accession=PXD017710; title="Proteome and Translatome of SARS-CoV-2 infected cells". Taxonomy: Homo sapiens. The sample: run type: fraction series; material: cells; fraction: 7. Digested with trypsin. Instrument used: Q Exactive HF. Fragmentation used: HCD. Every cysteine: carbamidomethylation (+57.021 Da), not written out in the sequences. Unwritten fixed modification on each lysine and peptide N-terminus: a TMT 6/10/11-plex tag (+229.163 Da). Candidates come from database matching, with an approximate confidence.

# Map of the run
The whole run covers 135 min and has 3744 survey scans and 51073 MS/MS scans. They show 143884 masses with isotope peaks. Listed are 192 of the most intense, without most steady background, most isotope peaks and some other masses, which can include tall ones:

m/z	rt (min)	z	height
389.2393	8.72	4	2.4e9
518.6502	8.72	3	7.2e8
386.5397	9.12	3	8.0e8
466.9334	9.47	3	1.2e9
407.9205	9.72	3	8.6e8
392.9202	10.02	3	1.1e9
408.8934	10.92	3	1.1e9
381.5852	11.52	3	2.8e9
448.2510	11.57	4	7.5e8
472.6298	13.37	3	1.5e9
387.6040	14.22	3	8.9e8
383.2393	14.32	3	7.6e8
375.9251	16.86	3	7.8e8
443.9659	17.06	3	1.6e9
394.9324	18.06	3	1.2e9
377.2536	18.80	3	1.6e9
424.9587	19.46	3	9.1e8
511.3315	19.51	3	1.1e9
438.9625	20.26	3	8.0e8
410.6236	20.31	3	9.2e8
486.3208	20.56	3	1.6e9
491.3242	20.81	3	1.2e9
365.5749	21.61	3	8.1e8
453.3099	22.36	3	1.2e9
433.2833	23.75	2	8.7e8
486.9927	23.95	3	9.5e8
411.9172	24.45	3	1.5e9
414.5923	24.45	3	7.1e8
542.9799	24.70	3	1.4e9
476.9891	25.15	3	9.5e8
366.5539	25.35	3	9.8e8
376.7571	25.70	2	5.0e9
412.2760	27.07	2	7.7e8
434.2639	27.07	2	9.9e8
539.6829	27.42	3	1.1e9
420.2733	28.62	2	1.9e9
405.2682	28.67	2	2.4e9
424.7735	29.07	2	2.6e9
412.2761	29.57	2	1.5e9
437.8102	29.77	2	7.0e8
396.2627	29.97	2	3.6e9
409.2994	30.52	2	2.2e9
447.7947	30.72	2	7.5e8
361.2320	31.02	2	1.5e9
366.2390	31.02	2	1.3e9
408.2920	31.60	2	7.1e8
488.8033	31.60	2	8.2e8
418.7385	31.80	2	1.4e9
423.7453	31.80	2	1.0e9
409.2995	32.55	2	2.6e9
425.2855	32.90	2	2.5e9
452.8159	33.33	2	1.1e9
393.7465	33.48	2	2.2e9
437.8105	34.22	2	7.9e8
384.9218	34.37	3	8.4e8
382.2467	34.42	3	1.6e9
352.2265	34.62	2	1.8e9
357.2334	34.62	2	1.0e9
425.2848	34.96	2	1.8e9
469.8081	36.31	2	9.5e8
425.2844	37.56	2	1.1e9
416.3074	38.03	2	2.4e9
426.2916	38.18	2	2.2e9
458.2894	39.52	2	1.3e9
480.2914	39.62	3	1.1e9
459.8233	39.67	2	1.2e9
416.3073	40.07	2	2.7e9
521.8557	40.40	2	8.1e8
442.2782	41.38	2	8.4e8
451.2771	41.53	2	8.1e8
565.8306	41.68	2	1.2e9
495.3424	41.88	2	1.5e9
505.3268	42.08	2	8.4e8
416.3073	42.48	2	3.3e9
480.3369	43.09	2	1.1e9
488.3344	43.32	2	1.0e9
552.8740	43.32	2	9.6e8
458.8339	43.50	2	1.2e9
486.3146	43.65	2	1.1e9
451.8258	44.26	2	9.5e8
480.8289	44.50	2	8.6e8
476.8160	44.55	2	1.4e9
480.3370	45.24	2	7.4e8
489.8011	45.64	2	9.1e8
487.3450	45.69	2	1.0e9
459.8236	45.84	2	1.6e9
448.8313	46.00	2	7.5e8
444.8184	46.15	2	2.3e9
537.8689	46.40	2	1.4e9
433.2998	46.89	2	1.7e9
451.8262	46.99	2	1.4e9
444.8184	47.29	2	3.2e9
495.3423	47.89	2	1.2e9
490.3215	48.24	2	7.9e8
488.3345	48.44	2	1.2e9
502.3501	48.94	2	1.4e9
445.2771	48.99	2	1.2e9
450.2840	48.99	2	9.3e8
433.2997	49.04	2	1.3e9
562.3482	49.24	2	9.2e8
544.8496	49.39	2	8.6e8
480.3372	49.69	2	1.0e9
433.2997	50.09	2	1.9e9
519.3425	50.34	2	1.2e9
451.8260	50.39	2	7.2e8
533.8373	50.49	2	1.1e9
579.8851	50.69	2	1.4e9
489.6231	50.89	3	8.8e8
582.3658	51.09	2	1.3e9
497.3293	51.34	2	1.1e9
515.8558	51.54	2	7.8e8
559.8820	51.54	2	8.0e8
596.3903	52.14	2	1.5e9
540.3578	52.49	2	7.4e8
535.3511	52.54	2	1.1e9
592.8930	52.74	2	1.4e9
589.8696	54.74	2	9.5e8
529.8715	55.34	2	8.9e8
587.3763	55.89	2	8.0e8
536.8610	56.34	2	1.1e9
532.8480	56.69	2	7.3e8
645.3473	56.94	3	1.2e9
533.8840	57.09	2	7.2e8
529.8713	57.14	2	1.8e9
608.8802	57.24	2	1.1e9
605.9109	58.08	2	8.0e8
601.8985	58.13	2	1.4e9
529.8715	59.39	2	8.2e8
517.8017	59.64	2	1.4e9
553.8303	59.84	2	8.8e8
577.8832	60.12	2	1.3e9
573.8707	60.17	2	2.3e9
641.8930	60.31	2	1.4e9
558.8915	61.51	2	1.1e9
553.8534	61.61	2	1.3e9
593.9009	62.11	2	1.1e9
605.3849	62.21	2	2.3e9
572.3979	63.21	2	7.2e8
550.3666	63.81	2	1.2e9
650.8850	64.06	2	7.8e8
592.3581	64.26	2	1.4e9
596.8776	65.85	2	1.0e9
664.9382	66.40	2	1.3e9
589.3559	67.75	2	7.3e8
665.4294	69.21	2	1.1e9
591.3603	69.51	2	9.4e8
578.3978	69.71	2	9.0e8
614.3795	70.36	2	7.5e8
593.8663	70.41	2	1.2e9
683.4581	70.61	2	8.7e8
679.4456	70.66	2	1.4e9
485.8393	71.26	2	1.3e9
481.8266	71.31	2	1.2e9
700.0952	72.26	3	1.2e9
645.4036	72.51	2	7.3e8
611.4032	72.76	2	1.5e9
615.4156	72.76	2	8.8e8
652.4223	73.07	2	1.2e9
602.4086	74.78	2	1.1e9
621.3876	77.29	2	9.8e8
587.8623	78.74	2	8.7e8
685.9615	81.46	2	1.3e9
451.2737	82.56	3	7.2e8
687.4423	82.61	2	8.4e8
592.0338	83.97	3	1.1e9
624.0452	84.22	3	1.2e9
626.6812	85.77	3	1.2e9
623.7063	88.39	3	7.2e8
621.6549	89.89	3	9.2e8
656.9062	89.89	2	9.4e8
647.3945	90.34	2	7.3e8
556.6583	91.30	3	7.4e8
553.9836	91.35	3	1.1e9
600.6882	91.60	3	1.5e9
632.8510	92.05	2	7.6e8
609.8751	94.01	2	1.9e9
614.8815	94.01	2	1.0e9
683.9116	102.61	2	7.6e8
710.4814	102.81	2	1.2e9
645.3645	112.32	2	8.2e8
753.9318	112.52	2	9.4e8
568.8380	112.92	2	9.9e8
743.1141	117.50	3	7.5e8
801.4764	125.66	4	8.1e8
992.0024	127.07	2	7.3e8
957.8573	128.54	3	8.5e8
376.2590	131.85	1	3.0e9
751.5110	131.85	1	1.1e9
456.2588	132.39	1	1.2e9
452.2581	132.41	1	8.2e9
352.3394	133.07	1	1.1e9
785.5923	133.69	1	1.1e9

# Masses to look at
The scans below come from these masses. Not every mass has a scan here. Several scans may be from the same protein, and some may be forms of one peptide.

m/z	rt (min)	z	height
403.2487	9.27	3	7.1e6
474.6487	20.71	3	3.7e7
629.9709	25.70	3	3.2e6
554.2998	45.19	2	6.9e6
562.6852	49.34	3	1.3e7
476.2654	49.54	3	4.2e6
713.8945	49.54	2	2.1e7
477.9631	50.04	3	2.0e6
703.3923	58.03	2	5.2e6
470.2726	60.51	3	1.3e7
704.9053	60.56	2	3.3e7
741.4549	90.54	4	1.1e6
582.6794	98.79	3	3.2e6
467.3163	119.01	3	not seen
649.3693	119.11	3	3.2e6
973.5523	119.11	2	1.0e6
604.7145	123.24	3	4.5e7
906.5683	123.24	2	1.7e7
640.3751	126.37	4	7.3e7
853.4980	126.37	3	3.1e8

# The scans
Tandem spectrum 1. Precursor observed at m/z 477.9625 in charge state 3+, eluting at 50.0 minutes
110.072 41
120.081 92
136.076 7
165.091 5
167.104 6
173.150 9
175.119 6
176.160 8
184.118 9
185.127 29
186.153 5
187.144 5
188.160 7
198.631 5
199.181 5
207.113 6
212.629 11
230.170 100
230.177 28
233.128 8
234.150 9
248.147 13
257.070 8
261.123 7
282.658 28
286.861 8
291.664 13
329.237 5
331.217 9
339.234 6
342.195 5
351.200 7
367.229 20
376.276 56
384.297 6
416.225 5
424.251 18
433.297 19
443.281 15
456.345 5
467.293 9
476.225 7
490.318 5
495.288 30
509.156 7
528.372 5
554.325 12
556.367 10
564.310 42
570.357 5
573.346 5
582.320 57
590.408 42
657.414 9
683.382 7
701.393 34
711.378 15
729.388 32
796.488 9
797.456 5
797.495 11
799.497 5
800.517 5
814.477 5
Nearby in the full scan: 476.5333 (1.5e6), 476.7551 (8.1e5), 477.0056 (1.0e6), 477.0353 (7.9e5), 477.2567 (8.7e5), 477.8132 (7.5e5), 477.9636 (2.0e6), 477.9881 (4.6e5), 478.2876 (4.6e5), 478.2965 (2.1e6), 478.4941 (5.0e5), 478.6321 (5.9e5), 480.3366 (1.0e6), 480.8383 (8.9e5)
Possible sequences:
- HGASFIITK | 99%
Protein: NBAS subunit of NRZ tethering complex (NBAS, A2RRP1)
Annotation:
y1	376.28
y3	590.41
b1	367.23
b1 2+	184.12
b2	424.25
b2 2+	212.63
b3	495.29
b3 2+	248.15
b4	582.32
b4 2+	291.66
b5	729.39
b4-H2O	564.31
b4-H2O 2+	282.66
b5-H2O	711.38
a1	339.23
a3	467.29
a4	554.33
a5	701.39
H immonium	110.07
F immonium	120.08
tag ion	230.17

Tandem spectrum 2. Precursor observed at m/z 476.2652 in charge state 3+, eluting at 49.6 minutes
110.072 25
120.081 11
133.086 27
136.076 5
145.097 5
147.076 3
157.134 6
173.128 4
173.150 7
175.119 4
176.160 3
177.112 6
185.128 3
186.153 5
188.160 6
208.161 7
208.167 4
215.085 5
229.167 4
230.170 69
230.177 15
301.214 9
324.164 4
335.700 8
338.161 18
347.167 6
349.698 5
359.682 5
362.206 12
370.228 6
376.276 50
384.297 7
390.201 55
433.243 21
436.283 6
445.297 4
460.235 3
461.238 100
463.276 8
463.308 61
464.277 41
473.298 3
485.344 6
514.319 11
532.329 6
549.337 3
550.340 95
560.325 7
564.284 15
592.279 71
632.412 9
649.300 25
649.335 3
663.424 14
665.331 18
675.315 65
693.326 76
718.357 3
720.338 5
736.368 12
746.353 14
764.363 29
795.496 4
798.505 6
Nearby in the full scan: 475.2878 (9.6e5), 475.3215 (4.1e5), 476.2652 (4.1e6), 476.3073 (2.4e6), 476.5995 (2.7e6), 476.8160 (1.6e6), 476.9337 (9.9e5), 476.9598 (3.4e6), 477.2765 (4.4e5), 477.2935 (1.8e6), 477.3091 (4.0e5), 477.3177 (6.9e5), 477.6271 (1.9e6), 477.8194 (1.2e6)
Possible sequences:
- CAMTALSSK | 99%
Protein: T-complex protein 1 subunit eta (CCT7, Q99832)
Annotation:
y1	376.28
y2	463.31
y3	550.34
y4	663.42
b1	390.20
b2	461.24
b3	592.28
b4	693.33
b5	764.36
y2-H2O	445.30
y3-H2O	532.33
b4-H2O	675.32
b5-H2O	746.35
a1	362.21
a2	433.24
a3	564.28
a4	665.33
a5	736.37
int. AL-CO	157.13
int. AL	185.13
tag ion	230.17

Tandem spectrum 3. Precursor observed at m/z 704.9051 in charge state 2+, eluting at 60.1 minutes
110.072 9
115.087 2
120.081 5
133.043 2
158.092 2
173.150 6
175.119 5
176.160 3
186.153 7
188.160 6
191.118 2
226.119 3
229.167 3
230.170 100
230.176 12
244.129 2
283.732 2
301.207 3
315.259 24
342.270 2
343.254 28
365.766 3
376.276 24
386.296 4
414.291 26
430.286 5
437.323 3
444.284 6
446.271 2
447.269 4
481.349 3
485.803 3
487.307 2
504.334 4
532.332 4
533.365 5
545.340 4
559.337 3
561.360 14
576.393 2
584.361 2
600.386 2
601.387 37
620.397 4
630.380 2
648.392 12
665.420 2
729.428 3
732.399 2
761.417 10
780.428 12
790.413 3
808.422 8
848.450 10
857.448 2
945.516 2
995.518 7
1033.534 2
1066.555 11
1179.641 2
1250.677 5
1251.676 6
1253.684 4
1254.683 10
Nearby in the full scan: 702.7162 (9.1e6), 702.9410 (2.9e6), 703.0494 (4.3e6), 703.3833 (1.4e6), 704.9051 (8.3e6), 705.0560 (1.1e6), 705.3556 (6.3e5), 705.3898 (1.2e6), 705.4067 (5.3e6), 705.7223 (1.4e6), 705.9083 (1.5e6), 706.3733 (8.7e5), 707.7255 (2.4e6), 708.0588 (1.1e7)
Possible sequences:
- IAFSCPQK | 99%
Protein: Glyoxalase domain-containing protein 4 (GLOD4, Q9HC38)
Annotation:
y1	376.28
y2	504.33
y3	601.39
y4	761.42
y5	848.45
y6	995.52
y7	1066.56
b1	343.25
b2	414.29
b3	561.36
b4	648.39
b5	808.42
b7	1033.53
y2-NH3	487.31
y3-NH3	584.36
b4-H2O	630.38
b5-H2O	790.41
a1	315.26
a2	386.30
a3	533.37
a4	620.40
a5	780.43
int. PQ	226.12
F immonium	120.08
C(cam) immonium	133.04
tag ion	230.17

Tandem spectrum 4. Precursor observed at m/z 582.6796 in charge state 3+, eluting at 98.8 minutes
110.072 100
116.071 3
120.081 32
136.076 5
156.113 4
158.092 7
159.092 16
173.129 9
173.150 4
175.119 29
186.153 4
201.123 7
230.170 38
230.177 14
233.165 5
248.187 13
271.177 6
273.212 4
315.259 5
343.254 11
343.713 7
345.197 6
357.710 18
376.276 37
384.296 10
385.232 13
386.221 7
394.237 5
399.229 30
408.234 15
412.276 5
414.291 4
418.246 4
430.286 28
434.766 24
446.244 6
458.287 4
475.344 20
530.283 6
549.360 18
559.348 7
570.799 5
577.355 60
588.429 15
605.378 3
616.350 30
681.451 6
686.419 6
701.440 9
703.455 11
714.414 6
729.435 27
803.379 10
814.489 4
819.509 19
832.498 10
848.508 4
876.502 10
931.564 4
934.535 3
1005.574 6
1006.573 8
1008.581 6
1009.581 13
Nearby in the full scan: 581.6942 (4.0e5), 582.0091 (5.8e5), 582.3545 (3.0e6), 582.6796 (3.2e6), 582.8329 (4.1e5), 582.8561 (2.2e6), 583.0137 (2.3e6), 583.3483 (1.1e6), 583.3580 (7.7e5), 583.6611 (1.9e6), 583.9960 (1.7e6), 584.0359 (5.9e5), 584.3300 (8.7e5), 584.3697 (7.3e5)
Possible sequences:
- LSFHTVEDLVK | 99%
Protein: DNA polymerase epsilon catalytic subunit A (POLE, Q07864)
Annotation:
y1	376.28
y2	475.34
y3	588.43
y4	703.46
y5	832.50
y6	931.56
b1	343.25
b2	430.29
b3	577.36
b4	714.41
b4 2+	357.71
b5 2+	408.23
y5-H2O	814.49
b2-H2O	412.28
b3-H2O	559.35
b5-H2O 2+	399.23
b8-H2O 2+	570.80
a1	315.26
a3	549.36
a4	686.42
int. TV-CO	173.13
int. TV	201.12
H immonium	110.07
F immonium	120.08
tag ion	230.17
Looks chimeric with: DTLGLFLR (2+, m/z 582.35): y1 175.12, b2 446.24, y5 605.38, b4 616.35, b5 729.44, y7 819.51, b6 876.50

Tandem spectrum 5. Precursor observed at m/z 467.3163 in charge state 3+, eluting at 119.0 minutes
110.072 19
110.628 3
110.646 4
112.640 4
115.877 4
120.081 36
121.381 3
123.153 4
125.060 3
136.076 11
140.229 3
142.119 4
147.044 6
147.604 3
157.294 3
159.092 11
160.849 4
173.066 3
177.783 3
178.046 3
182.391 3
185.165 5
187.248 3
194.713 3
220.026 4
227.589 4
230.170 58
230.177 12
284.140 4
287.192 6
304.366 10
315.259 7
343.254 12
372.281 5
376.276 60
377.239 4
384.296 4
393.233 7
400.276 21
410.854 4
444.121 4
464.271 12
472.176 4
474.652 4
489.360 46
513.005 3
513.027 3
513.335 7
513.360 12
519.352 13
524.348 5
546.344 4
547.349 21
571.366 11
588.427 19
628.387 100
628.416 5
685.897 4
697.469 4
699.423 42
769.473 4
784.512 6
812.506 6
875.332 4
Possible sequences:
- GLLN[Deamidated]AIVIK | 99%
Protein: Ornithine aminotransferase, mitochondrial (OAT, P04181)
Annotation:
y1	376.28
y2	489.36
y3	588.43
b1	287.19
b2	400.28
b3	513.36
b4	628.39
b5	699.42
b6	812.51
a2	372.28
a6	784.51
tag ion	230.17

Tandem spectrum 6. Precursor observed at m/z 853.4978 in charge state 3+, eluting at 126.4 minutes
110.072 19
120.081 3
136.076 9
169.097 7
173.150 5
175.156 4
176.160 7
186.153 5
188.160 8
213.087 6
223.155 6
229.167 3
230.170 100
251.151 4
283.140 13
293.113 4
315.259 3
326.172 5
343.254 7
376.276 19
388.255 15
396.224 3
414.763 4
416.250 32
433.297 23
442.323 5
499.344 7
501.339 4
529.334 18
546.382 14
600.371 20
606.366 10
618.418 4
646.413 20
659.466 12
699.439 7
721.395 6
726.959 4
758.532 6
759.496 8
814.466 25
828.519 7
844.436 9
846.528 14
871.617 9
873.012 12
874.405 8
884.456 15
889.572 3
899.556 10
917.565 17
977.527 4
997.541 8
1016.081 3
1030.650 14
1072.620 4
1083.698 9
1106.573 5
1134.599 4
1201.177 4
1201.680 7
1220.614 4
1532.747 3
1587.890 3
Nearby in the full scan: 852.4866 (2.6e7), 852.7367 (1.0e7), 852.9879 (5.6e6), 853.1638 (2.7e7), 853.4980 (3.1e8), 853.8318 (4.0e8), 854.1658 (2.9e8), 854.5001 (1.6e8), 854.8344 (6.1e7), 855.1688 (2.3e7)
Possible sequences:
- WLAVDYENVRPDIVLLGK | 99%
Protein: Ornithine aminotransferase, mitochondrial (OAT, P04181)
Annotation:
y1	376.28
y2	433.30
y3	546.38
y4	659.47
y5	758.53
y6	871.62
y8	1083.70
y11 2+	726.96
y13 2+	873.01
b1	416.25
b2	529.33
b3	600.37
b4	699.44
b5	814.47
b6	977.53
b7	1106.57
b8	1220.61
b12 2+	844.44
a1	388.26
a2	501.34
int. PDI	326.17
Y immonium	136.08
tag ion	230.17

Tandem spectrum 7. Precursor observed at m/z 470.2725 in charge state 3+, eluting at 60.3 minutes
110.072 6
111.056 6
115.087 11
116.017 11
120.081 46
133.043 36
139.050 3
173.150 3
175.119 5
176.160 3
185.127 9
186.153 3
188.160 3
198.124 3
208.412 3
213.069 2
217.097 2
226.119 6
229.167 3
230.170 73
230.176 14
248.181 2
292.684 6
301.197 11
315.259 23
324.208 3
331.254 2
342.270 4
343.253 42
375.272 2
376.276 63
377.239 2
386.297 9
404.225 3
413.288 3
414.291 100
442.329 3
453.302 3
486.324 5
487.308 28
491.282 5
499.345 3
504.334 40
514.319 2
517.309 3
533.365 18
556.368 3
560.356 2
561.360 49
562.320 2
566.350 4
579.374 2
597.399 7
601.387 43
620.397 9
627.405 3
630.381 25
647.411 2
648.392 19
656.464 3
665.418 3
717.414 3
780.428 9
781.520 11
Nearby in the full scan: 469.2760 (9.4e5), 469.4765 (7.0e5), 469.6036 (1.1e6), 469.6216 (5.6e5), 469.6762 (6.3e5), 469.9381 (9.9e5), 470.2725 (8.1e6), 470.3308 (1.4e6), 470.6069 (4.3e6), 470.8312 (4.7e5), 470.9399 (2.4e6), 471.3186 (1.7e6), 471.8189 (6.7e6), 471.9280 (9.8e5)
The same neutral mass as scan 3, at another charge and at about the same time. The peaks in common include scan 3's b1, b2, b3, b4, y1, y2 and y3.
Possible sequences:
- IAFSCPQK | 99%
Protein: Glyoxalase domain-containing protein 4 (GLOD4, Q9HC38)
Annotation:
y1	376.28
y2	504.33
y3	601.39
y3 2+	301.20
b1	343.25
b2	414.29
b3	561.36
b4	648.39
y2-H2O	486.32
y2-NH3	487.31
y3-NH3 2+	292.68
b4-H2O	630.38
a1	315.26
a2	386.30
a3	533.37
a4	620.40
int. PQ-CO	198.12
int. PQ	226.12
F immonium	120.08
C(cam) immonium	133.04
tag ion	230.17

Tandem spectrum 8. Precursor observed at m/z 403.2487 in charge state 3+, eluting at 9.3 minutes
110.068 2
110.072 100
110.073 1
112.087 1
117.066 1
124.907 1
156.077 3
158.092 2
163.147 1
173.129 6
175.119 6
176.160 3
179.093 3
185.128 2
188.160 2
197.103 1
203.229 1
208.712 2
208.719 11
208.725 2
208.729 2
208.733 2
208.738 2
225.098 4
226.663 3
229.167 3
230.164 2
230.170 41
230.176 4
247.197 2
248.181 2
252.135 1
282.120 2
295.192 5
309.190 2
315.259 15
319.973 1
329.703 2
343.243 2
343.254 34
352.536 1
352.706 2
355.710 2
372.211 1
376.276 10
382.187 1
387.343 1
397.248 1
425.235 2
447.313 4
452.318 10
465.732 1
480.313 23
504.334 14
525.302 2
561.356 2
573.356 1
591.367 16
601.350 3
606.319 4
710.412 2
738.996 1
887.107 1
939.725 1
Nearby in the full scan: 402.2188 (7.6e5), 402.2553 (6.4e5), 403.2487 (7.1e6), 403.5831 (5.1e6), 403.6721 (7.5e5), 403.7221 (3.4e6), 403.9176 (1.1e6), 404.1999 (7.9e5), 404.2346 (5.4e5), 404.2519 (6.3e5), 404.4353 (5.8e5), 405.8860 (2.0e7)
Possible sequences:
- IHHSGAK | 99%
Protein: T-complex protein 1 subunit eta (CCT7, Q99832)
Annotation:
y1	376.28
y2	447.31
y3	504.33
y4	591.37
b1	343.25
b2	480.31
b3 2+	309.19
b4 2+	352.71
y4-H2O	573.36
y5-H2O	710.41
y5-H2O 2+	355.71
b5-H2O 2+	372.21
a1	315.26
a2	452.32
parent-H2O 3+	397.25
int. HS-CO	197.10
int. HS	225.10
int. HSG	282.12
H immonium	110.07
tag ion	230.17

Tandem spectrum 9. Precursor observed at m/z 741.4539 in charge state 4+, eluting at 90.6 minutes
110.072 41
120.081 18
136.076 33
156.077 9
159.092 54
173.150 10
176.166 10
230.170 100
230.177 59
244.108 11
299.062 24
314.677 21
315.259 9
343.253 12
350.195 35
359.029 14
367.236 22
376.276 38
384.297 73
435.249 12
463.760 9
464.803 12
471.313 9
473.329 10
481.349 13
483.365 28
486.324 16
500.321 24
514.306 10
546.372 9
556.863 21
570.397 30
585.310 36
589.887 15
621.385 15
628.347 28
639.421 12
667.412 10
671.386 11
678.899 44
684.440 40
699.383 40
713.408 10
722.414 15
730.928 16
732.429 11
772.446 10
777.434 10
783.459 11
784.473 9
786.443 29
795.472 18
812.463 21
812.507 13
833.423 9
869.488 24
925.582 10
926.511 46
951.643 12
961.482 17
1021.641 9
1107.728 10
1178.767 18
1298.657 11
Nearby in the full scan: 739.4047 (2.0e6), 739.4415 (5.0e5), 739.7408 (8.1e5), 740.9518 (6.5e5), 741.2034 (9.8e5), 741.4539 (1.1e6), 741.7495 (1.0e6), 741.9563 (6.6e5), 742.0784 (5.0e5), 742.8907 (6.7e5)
Possible sequences:
- KVQGGALEDSQLVAGVAFKK at M+1 | 99%
Protein: T-complex protein 1 subunit eta (CCT7, Q99832)
Annotation:
y1	376.28
y4	951.64
y6	1107.73
y7	1178.77
y7 2+	589.89
y8 2+	639.42
b5 2+	464.80
b6 2+	500.32
b7 2+	556.86
b8 2+	621.39
b9 2+	678.90
b10 2+	722.41
b11 2+	786.44
b10-H2O 2+	713.41
b11-H2O 2+	777.43
F immonium	120.08
tag ion	230.17

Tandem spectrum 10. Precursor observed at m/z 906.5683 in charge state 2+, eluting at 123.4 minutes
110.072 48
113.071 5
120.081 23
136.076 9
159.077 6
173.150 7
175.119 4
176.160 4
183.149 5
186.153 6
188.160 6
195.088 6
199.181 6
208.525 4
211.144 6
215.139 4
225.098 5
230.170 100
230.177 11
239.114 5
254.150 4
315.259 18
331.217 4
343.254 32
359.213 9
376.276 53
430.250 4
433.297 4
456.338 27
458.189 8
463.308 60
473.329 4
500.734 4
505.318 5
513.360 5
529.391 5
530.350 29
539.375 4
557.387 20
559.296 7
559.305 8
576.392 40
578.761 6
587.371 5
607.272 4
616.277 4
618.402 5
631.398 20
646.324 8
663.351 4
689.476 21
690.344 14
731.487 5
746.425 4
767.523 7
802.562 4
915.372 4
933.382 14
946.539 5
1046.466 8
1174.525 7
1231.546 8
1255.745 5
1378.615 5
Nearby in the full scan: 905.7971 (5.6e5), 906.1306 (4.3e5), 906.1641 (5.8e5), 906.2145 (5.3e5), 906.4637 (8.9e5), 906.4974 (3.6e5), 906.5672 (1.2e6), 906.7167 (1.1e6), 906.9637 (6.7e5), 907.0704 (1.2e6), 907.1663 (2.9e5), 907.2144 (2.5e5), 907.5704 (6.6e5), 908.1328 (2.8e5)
Possible sequences:
- ILTPLVSLDTPGK | 99%
Protein: Glyoxalase domain-containing protein 4 (GLOD4, Q9HC38)
Annotation:
y1	376.28
y2	433.30
y3	530.35
y4	631.40
y5	746.43
y7	946.54
y10	1255.75
b1	343.25
b2	456.34
b3	557.39
b5	767.52
b3-H2O	539.38
a1	315.26
a3	529.39
tag ion	230.17

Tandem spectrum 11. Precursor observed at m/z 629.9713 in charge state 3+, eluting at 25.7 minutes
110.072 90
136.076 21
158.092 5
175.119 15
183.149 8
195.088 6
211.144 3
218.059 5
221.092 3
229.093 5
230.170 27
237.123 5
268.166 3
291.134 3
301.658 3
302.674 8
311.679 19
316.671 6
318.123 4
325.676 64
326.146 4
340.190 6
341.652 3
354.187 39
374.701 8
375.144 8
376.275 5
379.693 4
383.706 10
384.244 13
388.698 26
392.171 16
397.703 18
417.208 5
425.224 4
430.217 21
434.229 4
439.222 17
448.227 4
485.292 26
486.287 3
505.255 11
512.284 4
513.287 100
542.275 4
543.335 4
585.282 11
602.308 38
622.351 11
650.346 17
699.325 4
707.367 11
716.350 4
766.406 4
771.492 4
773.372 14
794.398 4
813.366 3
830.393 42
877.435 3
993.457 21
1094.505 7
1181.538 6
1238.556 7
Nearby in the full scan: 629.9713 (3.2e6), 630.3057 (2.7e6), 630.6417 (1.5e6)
Possible sequences:
- PGEHGSTYGGNPLGCR | 99%
Protein: Ornithine aminotransferase, mitochondrial (OAT, P04181)
Annotation:
y1	175.12
y3	392.17
y4	505.26
y5	602.31
y5 2+	301.66
y6	716.35
y7	773.37
y8	830.39
y9	993.46
y10	1094.51
y11	1181.54
y12	1238.56
b2	384.24
b3	513.29
b4	650.35
b4 2+	325.68
b5	707.37
b5 2+	354.19
b6	794.40
b6 2+	397.70
b7 2+	448.23
y1-NH3	158.09
y2-NH3	318.12
y3-NH3	375.14
y5-NH3	585.28
y6-NH3	699.33
y8-NH3	813.37
b4-H2O 2+	316.67
b6-H2O 2+	388.70
b7-H2O	877.44
b7-H2O 2+	439.22
a3	485.29
a4	622.35
a6	766.41
int. PL-CO	183.15
int. HG	195.09
int. PL	211.14
int. GC	218.06
int. YG	221.09
int. GGN	229.09
int. PLG	268.17
int. GGNP	326.15
H immonium	110.07
Y immonium	136.08
tag ion	230.17

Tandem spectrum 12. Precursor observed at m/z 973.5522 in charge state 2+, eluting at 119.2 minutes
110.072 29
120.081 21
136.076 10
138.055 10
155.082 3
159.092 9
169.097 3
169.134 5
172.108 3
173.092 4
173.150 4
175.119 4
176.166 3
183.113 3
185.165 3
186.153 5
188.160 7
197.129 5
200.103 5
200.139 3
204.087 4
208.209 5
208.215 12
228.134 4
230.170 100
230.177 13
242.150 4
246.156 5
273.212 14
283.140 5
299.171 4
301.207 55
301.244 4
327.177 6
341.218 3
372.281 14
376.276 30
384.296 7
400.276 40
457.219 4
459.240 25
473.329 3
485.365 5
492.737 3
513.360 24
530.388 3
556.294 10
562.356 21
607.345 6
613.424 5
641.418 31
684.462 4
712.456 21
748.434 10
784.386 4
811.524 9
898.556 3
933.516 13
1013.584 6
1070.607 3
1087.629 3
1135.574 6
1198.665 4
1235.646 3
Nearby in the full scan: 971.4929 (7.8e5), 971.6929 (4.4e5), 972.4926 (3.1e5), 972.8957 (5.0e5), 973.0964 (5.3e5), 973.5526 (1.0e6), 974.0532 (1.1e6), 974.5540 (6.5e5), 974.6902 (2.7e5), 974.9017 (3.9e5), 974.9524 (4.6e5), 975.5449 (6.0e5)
Possible sequences:
- AVLQAVSDGQWWK | 99%
Protein: NBAS subunit of NRZ tethering complex (NBAS, A2RRP1)
Annotation:
y1	376.28
y2	562.36
y3	748.43
y5	933.52
y7	1135.57
b1	301.21
b2	400.28
b3	513.36
b4	641.42
b5	712.46
b6	811.52
b7	898.56
b8	1013.58
b9	1070.61
b10	1198.67
a1	273.21
a2	372.28
a3	485.37
a4	613.42
a5	684.46
int. QA-CO	172.11
int. QA	200.10
int. LQ	242.15
int. QAV	299.17
int. VLQ	341.22
W immonium	159.09
tag ion	230.17

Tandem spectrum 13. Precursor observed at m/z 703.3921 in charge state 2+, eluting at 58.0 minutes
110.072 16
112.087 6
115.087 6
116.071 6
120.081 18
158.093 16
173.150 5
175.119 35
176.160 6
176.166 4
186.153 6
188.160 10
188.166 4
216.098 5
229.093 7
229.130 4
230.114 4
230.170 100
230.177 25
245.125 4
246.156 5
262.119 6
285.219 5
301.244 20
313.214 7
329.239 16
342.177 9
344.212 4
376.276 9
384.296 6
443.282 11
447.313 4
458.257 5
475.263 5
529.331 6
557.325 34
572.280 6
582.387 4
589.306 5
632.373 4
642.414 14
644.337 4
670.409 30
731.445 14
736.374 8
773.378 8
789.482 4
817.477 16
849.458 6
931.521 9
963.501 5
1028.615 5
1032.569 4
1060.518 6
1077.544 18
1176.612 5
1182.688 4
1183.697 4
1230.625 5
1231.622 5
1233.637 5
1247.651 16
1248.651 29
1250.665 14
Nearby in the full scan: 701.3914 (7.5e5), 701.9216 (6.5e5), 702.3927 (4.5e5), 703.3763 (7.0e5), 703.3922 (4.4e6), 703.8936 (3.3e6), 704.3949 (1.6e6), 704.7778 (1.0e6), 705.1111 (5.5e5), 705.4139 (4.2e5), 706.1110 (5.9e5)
Possible sequences:
- VNNLFNTQAR | 99%
Protein: Sphingomyelin phosphodiesterase 3 (SMPD3, Q9NY59)
Annotation:
y1	175.12
y2	246.16
y4	475.26
y5	589.31
y6	736.37
y7	849.46
y8	963.50
y9	1077.54
b1	329.24
b2	443.28
b3	557.33
b4	670.41
b5	817.48
b6	931.52
b7	1032.57
y1-NH3	158.09
y2-NH3	229.13
y5-NH3	572.28
y9-NH3	1060.52
a1	301.24
a3	529.33
a4	642.41
a5	789.48
int. NT	216.10
int. NN	229.09
int. TQ	230.11
int. FN	262.12
int. NNL	342.18
R-NH3 immonium	112.09
F immonium	120.08
tag ion	230.17

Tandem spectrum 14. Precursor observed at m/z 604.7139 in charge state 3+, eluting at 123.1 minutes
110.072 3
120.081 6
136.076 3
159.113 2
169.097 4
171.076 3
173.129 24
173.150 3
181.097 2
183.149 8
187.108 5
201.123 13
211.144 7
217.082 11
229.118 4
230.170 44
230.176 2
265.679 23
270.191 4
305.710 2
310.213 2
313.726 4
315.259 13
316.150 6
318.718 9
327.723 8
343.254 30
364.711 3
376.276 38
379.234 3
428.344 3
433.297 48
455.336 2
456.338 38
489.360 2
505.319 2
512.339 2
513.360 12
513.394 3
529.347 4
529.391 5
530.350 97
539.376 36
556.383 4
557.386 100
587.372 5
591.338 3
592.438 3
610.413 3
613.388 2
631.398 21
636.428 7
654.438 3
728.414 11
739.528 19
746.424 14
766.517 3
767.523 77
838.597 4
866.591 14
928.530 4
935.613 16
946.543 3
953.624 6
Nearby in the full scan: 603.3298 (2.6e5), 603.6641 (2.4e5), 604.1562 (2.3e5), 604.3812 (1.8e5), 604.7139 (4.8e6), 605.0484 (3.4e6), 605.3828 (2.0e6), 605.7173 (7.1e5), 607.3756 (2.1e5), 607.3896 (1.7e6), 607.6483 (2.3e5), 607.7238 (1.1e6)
Same neutral mass as scan 10, in a different charge state and at about the same time. Shared peaks include that scan's b3, b5, y1, y2, y3, y4, y5 and y7.
Possible sequences:
- ILTPLVSLDTPGK | 99%
Protein: Glyoxalase domain-containing protein 4 (GLOD4, Q9HC38)
Annotation:
y1	376.28
y2	433.30
y3	530.35
y3 2+	265.68
y4	631.40
y5	746.42
y7	946.54
b1	343.25
b2	456.34
b3	557.39
b4	654.44
b5	767.52
b6	866.59
b7	953.62
y3-H2O	512.34
y4-H2O	613.39
y5-H2O	728.41
y5-H2O 2+	364.71
y7-H2O	928.53
b3-H2O	539.38
b4-H2O	636.43
b7-H2O	935.61
a1	315.26
a2	428.34
a3	529.39
a5	739.53
a6	838.60
int. VS-CO	159.11
int. VS-H2O	169.10
int. SL-CO	173.13
int. PL-CO	183.15
int. VS	187.11
int. SL	201.12
int. PL	211.14
int. DT	217.08
int. LD	229.12
int. PLV	310.21
int. SLD	316.15
tag ion	230.17

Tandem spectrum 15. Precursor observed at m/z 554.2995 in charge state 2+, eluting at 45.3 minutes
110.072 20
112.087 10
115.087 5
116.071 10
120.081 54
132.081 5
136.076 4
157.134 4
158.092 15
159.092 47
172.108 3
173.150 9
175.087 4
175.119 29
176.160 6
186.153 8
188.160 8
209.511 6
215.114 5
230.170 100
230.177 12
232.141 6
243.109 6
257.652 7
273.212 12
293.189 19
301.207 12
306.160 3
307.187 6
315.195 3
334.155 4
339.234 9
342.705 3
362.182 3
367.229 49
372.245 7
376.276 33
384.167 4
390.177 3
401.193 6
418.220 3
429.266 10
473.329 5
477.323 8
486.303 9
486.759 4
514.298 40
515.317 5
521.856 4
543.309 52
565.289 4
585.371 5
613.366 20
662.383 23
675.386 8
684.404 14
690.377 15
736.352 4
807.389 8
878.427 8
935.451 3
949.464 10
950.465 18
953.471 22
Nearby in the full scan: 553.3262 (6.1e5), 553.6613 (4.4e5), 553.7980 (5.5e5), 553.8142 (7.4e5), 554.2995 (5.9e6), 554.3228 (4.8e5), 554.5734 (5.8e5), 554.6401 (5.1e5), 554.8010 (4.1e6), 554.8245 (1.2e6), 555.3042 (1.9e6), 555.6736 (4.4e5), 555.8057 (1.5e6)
Possible sequences:
- AAGNFWGR | 99%
Protein: Ornithine aminotransferase, mitochondrial (OAT, P04181)
Annotation:
y1	175.12
y2	232.14
y3	418.22
y4	565.29
y6	736.35
y7	807.39
b1	301.21
b2	372.25
b3	429.27
b4	543.31
b5	690.38
y1-NH3	158.09
y2-NH3	215.11
y3-NH3	401.19
a1	273.21
a4	515.32
a5	662.38
int. AGN	243.11
int. AGNF	390.18
R-NH3 immonium	112.09
F immonium	120.08
W immonium	159.09
tag ion	230.17

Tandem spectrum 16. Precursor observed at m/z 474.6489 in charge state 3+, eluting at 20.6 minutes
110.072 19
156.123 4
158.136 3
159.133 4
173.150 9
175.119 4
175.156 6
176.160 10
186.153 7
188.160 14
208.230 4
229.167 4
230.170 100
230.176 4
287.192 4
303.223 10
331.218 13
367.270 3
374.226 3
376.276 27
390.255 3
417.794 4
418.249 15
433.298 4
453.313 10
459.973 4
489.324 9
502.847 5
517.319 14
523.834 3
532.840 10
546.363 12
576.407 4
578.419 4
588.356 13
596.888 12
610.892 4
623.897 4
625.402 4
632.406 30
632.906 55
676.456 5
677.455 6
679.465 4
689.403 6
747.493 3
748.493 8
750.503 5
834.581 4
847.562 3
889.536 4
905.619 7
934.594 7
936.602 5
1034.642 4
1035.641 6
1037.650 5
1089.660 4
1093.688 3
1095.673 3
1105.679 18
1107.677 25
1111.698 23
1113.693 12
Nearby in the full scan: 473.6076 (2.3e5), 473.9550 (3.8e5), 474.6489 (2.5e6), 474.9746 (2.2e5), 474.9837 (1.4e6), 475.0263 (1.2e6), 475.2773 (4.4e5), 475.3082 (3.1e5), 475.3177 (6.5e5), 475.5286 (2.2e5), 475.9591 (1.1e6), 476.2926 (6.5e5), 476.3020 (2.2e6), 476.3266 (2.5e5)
Possible sequences:
- TSVATKK | 99%
Protein: Ornithine aminotransferase, mitochondrial (OAT, P04181)
Annotation:
y1	376.28
y2 2+	367.27
y3	834.58
y3 2+	417.79
y4	905.62
y4 2+	453.31
y5 2+	502.85
y6 2+	546.36
b1	331.22
b2	418.25
b3	517.32
b4	588.36
b5	689.40
b6 2+	523.83
a1	303.22
a2	390.26
a3	489.32
tag ion	230.17

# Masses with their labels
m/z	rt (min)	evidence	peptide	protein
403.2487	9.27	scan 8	IHHSGAK	CCT7
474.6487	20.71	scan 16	TSVATKK	OAT
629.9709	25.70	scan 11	PGEHGSTYGGNPLGCR	OAT
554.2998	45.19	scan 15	AAGNFWGR	OAT
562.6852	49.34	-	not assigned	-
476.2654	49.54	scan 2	CAMTALSSK	CCT7
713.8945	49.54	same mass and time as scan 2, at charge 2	CAMTALSSK	CCT7
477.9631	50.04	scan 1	HGASFIITK	NBAS
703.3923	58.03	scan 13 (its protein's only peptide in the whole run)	VNNLFNTQAR	SMPD3 (rests on one peptide)
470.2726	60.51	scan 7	IAFSCPQK	GLOD4
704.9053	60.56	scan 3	IAFSCPQK	GLOD4
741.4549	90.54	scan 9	KVQGGALEDSQLVAGVAFKK at M+1	CCT7
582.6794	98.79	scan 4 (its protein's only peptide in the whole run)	LSFHTVEDLVK	POLE (rests on one peptide)
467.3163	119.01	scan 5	GLLN[Deamidated]AIVIK	OAT
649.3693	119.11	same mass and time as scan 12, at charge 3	AVLQAVSDGQWWK	NBAS
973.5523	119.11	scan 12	AVLQAVSDGQWWK	NBAS
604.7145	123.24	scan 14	ILTPLVSLDTPGK	GLOD4
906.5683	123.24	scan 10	ILTPLVSLDTPGK	GLOD4
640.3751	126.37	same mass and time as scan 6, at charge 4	WLAVDYENVRPDIVLLGK	OAT
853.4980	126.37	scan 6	WLAVDYENVRPDIVLLGK	OAT

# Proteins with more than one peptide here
- Scans 1 and 12: 2 peptides of NBAS subunit of NRZ tethering complex (NBAS, A2RRP1). These scans cover residues 46-54 and 1427-1439 of its 2371 residues.
- Scans 2, 8 and 9: 3 peptides of T-complex protein 1 subunit eta (CCT7, Q99832). These scans cover residues 158-166, 199-218 and 281-287 of its 543 residues.
- Scans 3, 7, 10 and 14: 2 peptides of Glyoxalase domain-containing protein 4 (GLOD4, Q9HC38). These scans cover residues 217-224 and 240-252 of its 313 residues.
- Scans 5, 6, 11, 15 and 16: 5 peptides of Ornithine aminotransferase, mitochondrial (OAT, P04181). These scans cover residues 26-32, 173-180, 275-292, 316-331 and 375-383 of its 439 residues.